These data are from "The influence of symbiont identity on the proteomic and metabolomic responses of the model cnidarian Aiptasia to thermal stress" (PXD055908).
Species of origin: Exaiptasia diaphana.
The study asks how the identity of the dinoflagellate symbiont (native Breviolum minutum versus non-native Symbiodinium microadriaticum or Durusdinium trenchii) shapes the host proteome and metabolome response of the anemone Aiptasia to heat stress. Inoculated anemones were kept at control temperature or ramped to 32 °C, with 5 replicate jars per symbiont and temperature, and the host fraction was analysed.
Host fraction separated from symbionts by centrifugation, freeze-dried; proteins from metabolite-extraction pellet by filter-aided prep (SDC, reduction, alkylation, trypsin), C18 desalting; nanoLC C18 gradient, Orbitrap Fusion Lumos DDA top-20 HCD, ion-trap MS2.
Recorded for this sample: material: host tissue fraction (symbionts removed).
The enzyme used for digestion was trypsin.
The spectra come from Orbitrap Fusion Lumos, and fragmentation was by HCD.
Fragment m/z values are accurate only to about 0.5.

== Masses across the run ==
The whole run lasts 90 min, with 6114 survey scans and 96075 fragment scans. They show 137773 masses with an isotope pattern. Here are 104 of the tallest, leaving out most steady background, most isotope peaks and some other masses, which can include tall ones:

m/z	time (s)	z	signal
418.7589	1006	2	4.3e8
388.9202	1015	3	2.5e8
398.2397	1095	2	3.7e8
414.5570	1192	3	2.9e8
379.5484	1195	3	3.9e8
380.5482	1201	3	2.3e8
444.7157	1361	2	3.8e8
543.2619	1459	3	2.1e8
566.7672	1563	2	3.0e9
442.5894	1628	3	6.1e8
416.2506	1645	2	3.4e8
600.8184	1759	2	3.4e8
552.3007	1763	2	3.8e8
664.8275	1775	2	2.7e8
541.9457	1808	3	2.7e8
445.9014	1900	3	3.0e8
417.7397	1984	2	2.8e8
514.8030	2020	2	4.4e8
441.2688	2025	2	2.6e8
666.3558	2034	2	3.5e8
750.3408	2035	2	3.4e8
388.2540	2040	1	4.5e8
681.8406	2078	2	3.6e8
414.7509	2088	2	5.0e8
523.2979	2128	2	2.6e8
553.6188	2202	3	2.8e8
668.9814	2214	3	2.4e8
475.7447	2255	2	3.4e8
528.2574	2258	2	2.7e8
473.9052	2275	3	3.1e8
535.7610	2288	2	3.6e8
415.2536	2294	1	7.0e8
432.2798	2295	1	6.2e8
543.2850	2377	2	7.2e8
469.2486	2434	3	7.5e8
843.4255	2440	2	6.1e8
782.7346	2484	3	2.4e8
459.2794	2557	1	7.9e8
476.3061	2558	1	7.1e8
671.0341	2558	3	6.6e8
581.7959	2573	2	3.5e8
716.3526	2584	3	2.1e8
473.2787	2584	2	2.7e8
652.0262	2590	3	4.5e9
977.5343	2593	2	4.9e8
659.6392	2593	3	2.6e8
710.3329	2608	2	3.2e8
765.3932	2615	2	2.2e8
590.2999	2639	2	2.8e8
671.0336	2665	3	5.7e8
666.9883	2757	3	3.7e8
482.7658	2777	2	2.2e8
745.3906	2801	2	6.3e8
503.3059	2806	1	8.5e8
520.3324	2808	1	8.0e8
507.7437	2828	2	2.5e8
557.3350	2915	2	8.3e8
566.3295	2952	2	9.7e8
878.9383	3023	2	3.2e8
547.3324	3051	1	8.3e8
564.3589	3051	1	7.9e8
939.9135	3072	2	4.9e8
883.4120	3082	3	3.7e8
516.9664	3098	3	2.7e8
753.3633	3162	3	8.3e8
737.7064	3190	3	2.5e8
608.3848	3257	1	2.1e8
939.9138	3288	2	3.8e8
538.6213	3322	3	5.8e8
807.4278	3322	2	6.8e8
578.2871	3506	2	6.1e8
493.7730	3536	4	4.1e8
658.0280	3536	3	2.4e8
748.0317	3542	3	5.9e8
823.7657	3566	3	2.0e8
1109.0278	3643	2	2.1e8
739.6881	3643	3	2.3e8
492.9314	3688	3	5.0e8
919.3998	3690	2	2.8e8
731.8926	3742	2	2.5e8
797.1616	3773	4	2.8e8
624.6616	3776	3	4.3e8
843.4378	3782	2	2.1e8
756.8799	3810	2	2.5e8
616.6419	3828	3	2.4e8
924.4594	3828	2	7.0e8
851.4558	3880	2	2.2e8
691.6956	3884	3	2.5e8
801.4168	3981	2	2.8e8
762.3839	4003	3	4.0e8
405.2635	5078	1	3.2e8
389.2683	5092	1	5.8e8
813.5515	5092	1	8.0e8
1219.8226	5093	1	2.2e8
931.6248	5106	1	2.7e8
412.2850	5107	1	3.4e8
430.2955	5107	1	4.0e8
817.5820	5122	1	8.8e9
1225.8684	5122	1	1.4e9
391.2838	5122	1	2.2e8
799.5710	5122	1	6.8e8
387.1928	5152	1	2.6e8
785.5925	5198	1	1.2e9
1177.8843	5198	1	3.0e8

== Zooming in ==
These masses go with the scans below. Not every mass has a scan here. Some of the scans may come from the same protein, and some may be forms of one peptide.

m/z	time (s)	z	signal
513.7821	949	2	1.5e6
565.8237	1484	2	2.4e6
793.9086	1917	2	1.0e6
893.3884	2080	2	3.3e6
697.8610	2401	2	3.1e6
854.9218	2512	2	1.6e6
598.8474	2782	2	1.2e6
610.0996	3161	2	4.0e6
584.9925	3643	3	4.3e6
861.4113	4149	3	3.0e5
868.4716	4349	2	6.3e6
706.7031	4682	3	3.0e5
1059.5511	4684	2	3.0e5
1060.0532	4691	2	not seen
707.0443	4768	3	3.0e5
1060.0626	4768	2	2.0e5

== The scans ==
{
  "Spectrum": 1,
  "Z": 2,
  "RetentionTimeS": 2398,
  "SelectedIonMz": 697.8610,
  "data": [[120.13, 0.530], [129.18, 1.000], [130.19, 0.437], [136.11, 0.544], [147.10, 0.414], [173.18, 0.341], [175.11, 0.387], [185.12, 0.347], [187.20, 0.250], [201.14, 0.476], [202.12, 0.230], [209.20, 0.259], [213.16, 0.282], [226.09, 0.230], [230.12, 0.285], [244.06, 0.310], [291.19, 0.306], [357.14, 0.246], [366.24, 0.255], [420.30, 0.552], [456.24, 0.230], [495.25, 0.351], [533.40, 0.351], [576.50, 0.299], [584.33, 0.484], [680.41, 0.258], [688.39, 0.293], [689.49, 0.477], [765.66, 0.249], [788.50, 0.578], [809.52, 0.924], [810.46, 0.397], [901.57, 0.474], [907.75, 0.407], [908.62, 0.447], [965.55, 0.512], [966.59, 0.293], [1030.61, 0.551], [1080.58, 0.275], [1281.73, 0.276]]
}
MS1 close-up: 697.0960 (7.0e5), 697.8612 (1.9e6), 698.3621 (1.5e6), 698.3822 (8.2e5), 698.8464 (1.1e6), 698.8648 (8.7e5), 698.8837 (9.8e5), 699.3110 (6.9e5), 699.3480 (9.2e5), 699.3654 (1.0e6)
Candidate sequences:
* ISNDGVLYIEGSK [99%]
Identified fragments: 129.18 [y1-H2O]; 136.11 [imm Y]; 147.10 [y1]; 173.18 [a2]; 201.14 [b2]; 291.19 [y3]; 420.30 [y4]; 533.40 [y5]; 809.52 [y7]; 810.46 [y7+i]; 908.62 [y8]; 965.55 [y9]; 966.59 [y9+i]; 1080.58 [y10]; 1281.73 [y12]

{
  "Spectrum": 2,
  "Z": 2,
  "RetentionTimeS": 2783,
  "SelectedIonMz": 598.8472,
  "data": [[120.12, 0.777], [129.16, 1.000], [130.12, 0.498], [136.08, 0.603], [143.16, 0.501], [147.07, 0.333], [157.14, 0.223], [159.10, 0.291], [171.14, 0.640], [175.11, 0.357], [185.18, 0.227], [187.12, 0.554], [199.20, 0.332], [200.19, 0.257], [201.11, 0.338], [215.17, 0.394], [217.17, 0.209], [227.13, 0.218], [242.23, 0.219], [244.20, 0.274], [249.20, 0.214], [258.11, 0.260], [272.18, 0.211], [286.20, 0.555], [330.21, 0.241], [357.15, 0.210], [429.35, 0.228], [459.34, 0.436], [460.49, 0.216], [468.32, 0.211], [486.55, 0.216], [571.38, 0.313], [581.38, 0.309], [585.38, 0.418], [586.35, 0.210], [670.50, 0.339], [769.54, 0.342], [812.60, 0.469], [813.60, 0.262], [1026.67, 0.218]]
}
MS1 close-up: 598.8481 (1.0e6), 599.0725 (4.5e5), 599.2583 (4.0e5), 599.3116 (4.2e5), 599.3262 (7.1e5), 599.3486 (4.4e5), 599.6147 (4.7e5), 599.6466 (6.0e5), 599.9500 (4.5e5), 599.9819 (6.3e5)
Candidate sequences:
* AVDVGAVPELVK [90%]
Identified fragments: 129.16 [y1-H2O]; 143.16 [a2]; 147.07 [y1]; 171.14 [b2]; 258.11 [a3]; 286.20 [b3]; 357.15 [a4]; 585.38 [y5]; 586.35 [y5+i]; 812.60 [y8]; 813.60 [y8+i]; 1026.67 [y10]

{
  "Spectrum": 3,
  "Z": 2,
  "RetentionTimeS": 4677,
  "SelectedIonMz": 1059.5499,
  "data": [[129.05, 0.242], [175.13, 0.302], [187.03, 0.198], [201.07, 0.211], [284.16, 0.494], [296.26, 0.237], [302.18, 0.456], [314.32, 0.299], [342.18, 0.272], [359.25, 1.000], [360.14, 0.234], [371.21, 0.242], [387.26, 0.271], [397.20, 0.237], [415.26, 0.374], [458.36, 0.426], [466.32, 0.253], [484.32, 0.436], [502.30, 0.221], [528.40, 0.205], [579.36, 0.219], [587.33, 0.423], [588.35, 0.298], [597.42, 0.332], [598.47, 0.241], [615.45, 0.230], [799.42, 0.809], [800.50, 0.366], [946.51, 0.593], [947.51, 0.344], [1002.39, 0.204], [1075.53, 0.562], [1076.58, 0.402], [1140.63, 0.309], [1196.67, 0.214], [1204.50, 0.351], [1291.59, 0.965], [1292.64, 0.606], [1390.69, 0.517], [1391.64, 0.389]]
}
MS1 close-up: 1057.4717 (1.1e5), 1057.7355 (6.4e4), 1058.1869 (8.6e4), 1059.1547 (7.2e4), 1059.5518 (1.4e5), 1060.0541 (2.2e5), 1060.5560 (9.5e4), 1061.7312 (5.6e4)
Candidate sequences:
* TSLILSLVSEEFPDEVPSR [99%]
Identified fragments: 175.13 [y1]; 284.16 [b3-H2O]; 302.18 [b3]; 342.18 [y3-NH3]; 359.25 [y3]; 360.14 [y3+i]; 387.26 [a4]; 397.20 [b4-H2O]; 415.26 [b4]; 458.36 [y4]; 528.40 [b5]; 587.33 [y5]; 597.42 [b6-H2O]; 615.45 [b6]; 799.42 [y7]; 800.50 [y7+i]; 946.51 [y8]; 947.51 [y8+i]; 1075.53 [y9]; 1076.58 [y9+i]; 1204.50 [y10]; 1291.59 [y11]; 1292.64 [y11+i]; 1390.69 [y12]; 1391.64 [y12+i]

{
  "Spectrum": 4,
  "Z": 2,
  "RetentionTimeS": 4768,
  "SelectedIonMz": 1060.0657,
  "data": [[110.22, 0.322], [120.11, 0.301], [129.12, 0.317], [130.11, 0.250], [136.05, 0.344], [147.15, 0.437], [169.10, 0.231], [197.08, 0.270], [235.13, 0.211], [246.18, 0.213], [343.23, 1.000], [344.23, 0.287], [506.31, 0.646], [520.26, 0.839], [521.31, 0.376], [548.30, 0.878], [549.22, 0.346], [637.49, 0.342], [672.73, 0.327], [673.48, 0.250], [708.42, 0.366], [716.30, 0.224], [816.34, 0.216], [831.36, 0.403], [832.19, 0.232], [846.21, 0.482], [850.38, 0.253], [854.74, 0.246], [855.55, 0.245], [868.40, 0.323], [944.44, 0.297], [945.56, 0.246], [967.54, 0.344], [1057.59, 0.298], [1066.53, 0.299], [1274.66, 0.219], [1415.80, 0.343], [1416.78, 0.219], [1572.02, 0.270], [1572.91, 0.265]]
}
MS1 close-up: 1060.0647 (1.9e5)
Candidate sequences:
* (-17.03)-QWLHPADLLTDAAVVYPVK [99%]
Identified fragments: 110.22 [imm H]; 129.12 [y1-H2O]; 136.05 [imm Y]; 147.15 [y1]; 246.18 [y2]; 343.23 [y3]; 506.31 [y4]; 548.30 [b4]; 549.22 [b4+i]; 637.49 [b11^2]; 708.42 [b13^2]; 716.30 [b6]; 831.36 [b7]; 832.19 [b7+i]; 944.44 [b8]; 1057.59 [b9]; 1415.80 [b13]; 1416.78 [b13+i]; 1572.02 [y15]; 1572.91 [y15+i]

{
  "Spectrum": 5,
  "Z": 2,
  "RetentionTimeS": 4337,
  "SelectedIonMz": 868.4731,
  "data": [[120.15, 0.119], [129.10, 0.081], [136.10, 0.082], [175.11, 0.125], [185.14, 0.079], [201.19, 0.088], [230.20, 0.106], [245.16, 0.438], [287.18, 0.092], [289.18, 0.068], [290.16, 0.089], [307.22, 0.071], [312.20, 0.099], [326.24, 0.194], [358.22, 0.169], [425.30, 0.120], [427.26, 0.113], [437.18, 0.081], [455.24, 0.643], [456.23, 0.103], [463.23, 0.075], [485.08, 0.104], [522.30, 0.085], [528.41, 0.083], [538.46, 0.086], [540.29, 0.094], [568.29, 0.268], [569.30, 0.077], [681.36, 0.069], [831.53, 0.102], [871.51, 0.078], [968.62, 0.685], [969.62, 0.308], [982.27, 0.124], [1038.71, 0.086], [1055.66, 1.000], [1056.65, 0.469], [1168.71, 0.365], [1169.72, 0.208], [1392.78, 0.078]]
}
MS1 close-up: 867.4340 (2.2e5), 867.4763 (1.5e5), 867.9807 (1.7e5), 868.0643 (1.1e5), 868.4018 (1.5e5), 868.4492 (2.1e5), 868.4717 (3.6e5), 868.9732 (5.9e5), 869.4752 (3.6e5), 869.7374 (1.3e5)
Candidate sequences:
* (-17.03)-QVDELISPSFVILHR [99%]
Identified fragments: 120.15 [imm F]; 175.11 [y1]; 312.20 [y2]; 326.24 [b3]; 425.30 [y3]; 427.26 [a4]; 437.18 [b4-H2O]; 455.24 [b4]; 456.23 [b4+i]; 485.08 [y8^2]; 528.41 [y9^2]; 538.46 [y4]; 540.29 [a5]; 568.29 [b5]; 569.30 [b5+i]; 681.36 [b6]; 871.51 [y7]; 968.62 [y8]; 969.62 [y8+i]; 1055.66 [y9]; 1056.65 [y9+i]; 1168.71 [y10]; 1169.72 [y10+i]; 1392.78 [y12-H2O]

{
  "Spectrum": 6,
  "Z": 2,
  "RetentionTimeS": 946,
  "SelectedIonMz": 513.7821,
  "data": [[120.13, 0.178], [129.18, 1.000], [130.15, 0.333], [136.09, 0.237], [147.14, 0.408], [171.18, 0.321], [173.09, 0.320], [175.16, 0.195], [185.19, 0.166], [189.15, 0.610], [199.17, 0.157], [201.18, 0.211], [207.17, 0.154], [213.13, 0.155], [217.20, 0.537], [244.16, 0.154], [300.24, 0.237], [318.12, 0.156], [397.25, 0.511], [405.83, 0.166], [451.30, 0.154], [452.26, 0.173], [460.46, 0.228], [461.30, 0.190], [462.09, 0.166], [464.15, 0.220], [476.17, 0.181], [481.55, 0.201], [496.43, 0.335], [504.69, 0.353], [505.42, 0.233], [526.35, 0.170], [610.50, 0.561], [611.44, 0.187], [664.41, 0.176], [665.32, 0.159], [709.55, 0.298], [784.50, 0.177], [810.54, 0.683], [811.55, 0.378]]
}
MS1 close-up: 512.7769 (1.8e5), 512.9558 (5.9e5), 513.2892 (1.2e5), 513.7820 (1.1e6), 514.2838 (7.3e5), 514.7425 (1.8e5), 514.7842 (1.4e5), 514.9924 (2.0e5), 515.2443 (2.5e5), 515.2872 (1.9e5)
Candidate sequences:
* SETVNVHIK [99%]
Identified fragments: 129.18 [y1-H2O]; 147.14 [y1]; 189.15 [a2]; 199.17 [b2-H2O]; 217.20 [b2]; 300.24 [b3-H2O]; 318.12 [b3]; 397.25 [y3]; 405.83 [y7^2]; 496.43 [y4]; 504.69 [p-H2O^2]; 610.50 [y5]; 611.44 [y5+i]; 709.55 [y6]; 810.54 [y7]; 811.55 [y7+i]

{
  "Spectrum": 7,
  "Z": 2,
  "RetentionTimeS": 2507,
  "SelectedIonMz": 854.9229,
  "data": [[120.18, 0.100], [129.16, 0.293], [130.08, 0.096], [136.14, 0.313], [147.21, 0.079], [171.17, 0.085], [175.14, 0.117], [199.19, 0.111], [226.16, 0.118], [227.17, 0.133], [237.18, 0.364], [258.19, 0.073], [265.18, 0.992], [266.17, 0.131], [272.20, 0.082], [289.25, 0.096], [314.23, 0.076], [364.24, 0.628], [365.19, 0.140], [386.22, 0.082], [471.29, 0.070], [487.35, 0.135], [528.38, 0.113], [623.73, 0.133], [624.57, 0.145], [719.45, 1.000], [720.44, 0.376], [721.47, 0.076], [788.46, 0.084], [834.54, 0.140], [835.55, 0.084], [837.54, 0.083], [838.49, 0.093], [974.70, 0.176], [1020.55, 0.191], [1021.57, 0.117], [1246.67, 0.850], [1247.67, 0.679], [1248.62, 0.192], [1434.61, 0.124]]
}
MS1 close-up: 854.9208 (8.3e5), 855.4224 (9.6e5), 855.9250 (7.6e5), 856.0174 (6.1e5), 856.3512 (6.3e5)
Candidate sequences:
* TYVVPESVDPSSVSSR [90%]
Identified fragments: 136.14 [imm Y]; 175.14 [y1]; 237.18 [a2]; 265.18 [b2]; 364.24 [b3]; 365.19 [b3+i]; 623.73 [y12^2]; 719.45 [y7]; 720.44 [y7+i]; 834.54 [y8]; 835.55 [y8+i]; 1020.55 [y10]; 1021.57 [y10+i]; 1246.67 [y12]; 1247.67 [y12+i]

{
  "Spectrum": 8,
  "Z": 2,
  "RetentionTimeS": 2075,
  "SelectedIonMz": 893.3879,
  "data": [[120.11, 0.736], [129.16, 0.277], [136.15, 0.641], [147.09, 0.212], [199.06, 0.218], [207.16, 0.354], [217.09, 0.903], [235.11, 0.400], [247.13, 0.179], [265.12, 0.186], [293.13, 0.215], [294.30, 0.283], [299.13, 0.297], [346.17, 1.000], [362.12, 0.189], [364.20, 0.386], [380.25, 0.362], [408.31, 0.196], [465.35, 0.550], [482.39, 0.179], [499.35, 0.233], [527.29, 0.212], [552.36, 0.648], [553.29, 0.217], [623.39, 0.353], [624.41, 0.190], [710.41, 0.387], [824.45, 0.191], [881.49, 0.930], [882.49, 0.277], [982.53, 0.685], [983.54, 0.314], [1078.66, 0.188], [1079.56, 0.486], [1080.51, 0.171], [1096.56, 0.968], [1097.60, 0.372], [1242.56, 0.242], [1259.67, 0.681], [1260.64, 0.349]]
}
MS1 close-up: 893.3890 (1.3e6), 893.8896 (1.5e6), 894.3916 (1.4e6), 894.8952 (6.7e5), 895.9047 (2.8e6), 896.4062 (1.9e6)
Candidate sequences:
* FSEYYNTGNSASGNFK [99%]
Identified fragments: 129.16 [y1-H2O]; 136.15 [imm Y]; 147.09 [y1]; 207.16 [a2]; 217.09 [b2-H2O]; 235.11 [b2]; 294.30 [y2]; 346.17 [b3-H2O]; 364.20 [b3]; 408.31 [y3]; 465.35 [y4]; 499.35 [a4]; 527.29 [b4]; 552.36 [y5]; 553.29 [y5+i]; 623.39 [y6]; 624.41 [y6+i]; 710.41 [y7]; 824.45 [y8]; 881.49 [y9]; 882.49 [y9+i]; 982.53 [y10]; 983.54 [y10+i]; 1078.66 [y11-H2O]; 1079.56 [y11-NH3]; 1080.51 [y11-NH3+i]; 1096.56 [y11]; 1097.60 [y11+i]; 1242.56 [y12-NH3]; 1259.67 [y12]; 1260.64 [y12+i]

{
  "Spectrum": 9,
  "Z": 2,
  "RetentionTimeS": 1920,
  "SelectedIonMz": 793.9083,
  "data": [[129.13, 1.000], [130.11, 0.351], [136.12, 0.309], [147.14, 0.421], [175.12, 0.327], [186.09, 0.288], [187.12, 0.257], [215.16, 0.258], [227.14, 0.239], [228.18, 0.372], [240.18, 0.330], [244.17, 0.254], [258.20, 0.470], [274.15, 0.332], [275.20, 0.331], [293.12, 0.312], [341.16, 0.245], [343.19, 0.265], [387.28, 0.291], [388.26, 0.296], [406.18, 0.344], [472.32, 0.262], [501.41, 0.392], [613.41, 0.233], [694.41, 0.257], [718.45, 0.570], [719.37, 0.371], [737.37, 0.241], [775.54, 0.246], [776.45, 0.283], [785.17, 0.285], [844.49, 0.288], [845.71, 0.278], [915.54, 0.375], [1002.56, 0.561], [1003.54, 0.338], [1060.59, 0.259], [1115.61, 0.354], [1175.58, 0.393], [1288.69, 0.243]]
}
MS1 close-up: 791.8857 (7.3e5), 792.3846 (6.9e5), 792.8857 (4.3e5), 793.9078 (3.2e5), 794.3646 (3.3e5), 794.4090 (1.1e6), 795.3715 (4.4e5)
Candidate sequences:
* GAVALDSEQNTVQVR [98%]
Identified fragments: 129.13 [b2]; 175.12 [y1]; 228.18 [b3]; 274.15 [y2]; 501.41 [y4]; 785.17 [p-H2O^2]; 844.49 [y7]; 1060.59 [y9]; 1175.58 [y10]; 1288.69 [y11]

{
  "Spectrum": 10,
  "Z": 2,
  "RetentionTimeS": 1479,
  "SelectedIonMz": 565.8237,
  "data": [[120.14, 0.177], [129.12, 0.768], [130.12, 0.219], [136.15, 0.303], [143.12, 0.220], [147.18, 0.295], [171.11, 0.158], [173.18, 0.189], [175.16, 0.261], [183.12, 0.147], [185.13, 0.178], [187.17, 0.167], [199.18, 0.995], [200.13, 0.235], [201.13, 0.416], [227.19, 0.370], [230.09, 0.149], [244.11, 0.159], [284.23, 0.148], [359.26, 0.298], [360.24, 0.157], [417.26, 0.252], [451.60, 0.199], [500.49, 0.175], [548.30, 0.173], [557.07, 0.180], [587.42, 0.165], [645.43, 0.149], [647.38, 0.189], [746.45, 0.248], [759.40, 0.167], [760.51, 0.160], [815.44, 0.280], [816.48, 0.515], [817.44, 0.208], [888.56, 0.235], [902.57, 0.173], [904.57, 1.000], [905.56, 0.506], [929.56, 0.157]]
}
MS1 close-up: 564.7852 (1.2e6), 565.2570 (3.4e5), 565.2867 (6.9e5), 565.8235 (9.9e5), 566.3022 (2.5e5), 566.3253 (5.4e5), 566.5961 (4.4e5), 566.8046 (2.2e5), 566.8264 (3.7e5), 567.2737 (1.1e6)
Candidate sequences:
* LLGTTEVAQAK [99%]
Identified fragments: 129.12 [y1-H2O]; 147.18 [y1]; 199.18 [a2]; 201.13 [y2-NH3]; 227.19 [b2]; 284.23 [b3]; 417.26 [y4]; 500.49 [y10-H2O^2]; 557.07 [p-H2O^2]; 587.42 [a6]; 645.43 [y6]; 746.45 [y7]; 904.57 [y9]; 905.56 [y9+i]

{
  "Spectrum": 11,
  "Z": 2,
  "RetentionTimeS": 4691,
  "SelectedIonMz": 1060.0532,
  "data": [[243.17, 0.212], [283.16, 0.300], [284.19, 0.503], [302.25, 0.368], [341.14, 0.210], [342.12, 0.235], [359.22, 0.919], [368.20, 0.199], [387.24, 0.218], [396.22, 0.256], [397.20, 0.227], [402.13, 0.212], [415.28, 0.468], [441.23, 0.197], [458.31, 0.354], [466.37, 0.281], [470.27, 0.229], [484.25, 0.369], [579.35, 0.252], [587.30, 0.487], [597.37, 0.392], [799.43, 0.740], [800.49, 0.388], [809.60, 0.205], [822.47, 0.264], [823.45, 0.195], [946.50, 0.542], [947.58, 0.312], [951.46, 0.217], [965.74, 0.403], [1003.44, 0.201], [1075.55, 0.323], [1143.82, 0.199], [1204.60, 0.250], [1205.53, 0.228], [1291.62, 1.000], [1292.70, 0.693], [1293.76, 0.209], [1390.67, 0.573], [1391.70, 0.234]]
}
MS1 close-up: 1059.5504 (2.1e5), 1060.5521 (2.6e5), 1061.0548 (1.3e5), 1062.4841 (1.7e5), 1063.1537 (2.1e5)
Candidate sequences:
* TSLILSLVSEEFPDEVPSR picked at isotope +1 [99%]
Identified fragments: 284.19 [b3-H2O]; 302.25 [b3]; 341.14 [y3-H2O]; 342.12 [y3-NH3]; 359.22 [y3]; 387.24 [a4]; 415.28 [b4]; 441.23 [y4-NH3]; 458.31 [y4]; 587.30 [y5]; 597.37 [b6-H2O]; 799.43 [y7]; 800.49 [y7+i]; 809.60 [b8-H2O]; 946.50 [y8]; 947.58 [y8+i]; 965.74 [y17^2]; 1075.55 [y9]; 1204.60 [y10]; 1205.53 [y10+i]; 1291.62 [y11]; 1292.70 [y11+i]; 1390.67 [y12]; 1391.70 [y12+i]

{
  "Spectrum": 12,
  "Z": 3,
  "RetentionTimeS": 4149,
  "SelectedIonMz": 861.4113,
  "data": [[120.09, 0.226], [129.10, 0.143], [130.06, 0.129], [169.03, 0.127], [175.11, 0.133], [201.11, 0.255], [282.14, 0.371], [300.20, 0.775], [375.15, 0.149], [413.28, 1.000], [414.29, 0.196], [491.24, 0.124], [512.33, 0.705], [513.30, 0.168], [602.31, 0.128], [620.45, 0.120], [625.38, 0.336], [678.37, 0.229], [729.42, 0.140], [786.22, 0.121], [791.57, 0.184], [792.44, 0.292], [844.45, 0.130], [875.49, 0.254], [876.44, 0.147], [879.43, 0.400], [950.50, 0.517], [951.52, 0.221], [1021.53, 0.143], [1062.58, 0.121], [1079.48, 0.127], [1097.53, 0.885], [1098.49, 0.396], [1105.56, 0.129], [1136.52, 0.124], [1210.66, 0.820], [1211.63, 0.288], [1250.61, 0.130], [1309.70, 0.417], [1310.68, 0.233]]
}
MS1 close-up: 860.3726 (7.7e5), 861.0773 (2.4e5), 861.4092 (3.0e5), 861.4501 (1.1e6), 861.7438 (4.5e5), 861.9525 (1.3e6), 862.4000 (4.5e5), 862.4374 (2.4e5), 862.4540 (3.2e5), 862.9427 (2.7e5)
Candidate sequences:
* IFNISDADGDGILNDTELNNFQR picked at isotope +1 [90%]
Identified fragments: 120.09 [imm F]; 175.11 [y1]; 375.15 [b3]; 678.37 [y5]; 791.57 [y6]; 844.45 [y15-H2O^2]; 1021.53 [y8]; 1105.56 [b11]; 1136.52 [y9]; 1250.61 [y10]

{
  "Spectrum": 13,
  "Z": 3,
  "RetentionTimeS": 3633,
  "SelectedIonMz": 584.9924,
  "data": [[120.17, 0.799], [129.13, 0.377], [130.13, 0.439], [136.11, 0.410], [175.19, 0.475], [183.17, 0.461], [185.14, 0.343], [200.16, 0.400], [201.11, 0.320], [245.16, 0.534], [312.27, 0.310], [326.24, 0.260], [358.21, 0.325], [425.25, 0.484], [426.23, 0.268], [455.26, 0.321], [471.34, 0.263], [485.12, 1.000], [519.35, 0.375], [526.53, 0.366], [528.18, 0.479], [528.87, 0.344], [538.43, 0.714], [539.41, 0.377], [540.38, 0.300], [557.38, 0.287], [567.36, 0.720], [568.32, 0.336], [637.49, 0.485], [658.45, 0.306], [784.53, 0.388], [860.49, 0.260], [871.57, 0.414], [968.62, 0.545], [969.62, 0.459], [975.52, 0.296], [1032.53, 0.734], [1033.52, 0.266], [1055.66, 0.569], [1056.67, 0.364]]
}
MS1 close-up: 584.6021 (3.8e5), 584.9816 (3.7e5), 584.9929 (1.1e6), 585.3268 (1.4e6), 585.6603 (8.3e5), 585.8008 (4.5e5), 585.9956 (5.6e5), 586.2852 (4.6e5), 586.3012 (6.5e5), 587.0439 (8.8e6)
Compared with scan 5, this peptide measures about 17.02 Da heavier. Recurring here: that scan's y1, y2, y3, y4, y7, y8, y9 and y9^2.
Candidate sequences:
* QVDELISPSFVILHR [99%]
Identified fragments: 120.17 [imm F]; 175.19 [y1]; 200.16 [a2]; 312.27 [y2]; 326.24 [b3-NH3]; 425.25 [y3]; 455.26 [b4-NH3]; 471.34 [y12^3]; 485.12 [y8^2 or b9^2]; 528.18 [y9^2]; 538.43 [y4]; 557.38 [a5]; 567.36 [b5-H2O]; 568.32 [b5-H2O+i]; 637.49 [y5]; 784.53 [y6]; 871.57 [y7]; 968.62 [y8]; 1055.66 [y9]; 1056.67 [y9+i]

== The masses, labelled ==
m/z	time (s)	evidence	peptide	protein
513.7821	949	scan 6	SETVNVHIK	Platelet-derived growth factor (PDGF) family profile domain-containing protein (A0A913XFN8)
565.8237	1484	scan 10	LLGTTEVAQAK	PID domain-containing protein (A0A913YA19)
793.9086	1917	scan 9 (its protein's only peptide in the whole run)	GAVALDSEQNTVQVR	Transcription elongation factor SPT5 (A0A913X1S0) (rests on one peptide)
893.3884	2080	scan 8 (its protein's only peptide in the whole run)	FSEYYNTGNSASGNFK	CUB domain-containing protein (A0A913WQ97) (rests on one peptide)
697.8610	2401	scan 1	ISNDGVLYIEGSK	SHSP domain-containing protein (A0A913XFU0)
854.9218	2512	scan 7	TYVVPESVDPSSVSSR	SHSP domain-containing protein (A0A913XFU0)
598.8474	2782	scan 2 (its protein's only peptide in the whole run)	AVDVGAVPELVK	Radial spoke head 14 homolog (A0A913WQ98) (rests on one peptide)
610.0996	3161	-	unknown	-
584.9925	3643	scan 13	QVDELISPSFVILHR	Platelet-derived growth factor (PDGF) family profile domain-containing protein (A0A913XFN8)
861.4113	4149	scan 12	IFNISDADGDGILNDTELNNFQR picked at isotope +1	Mitochondrial Rho GTPase (A0A913Y118)
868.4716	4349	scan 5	(-17.03)-QVDELISPSFVILHR	Platelet-derived growth factor (PDGF) family profile domain-containing protein (A0A913XFN8)
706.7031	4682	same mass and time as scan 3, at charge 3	TSLILSLVSEEFPDEVPSR	Mitochondrial Rho GTPase (A0A913Y118)
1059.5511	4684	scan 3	TSLILSLVSEEFPDEVPSR	Mitochondrial Rho GTPase (A0A913Y118)
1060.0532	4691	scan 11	TSLILSLVSEEFPDEVPSR picked at isotope +1	Mitochondrial Rho GTPase (A0A913Y118)
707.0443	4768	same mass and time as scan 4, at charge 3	(-17.03)-QWLHPADLLTDAAVVYPVK	PID domain-containing protein (A0A913YA19)
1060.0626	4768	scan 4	(-17.03)-QWLHPADLLTDAAVVYPVK	PID domain-containing protein (A0A913YA19)

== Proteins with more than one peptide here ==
- Scans 1 and 7: 2 peptides of SHSP domain-containing protein (A0A913XFU0). These scans cover residues 52-80 of its 200 residues.
- Scans 3, 11 and 12: 2 peptides of Mitochondrial Rho GTPase (A0A913Y118). These scans cover residues 19-37 and 189-211 of its 655 residues.
- Scans 4 and 10: 2 peptides of PID domain-containing protein (A0A913YA19). These scans cover residues 19-48 of its 499 residues.
- Scans 5, 6 and 13: 2 peptides of Platelet-derived growth factor (PDGF) family profile domain-containing protein (A0A913XFN8). These scans cover residues 96-110 and 129-137 of its 239 residues.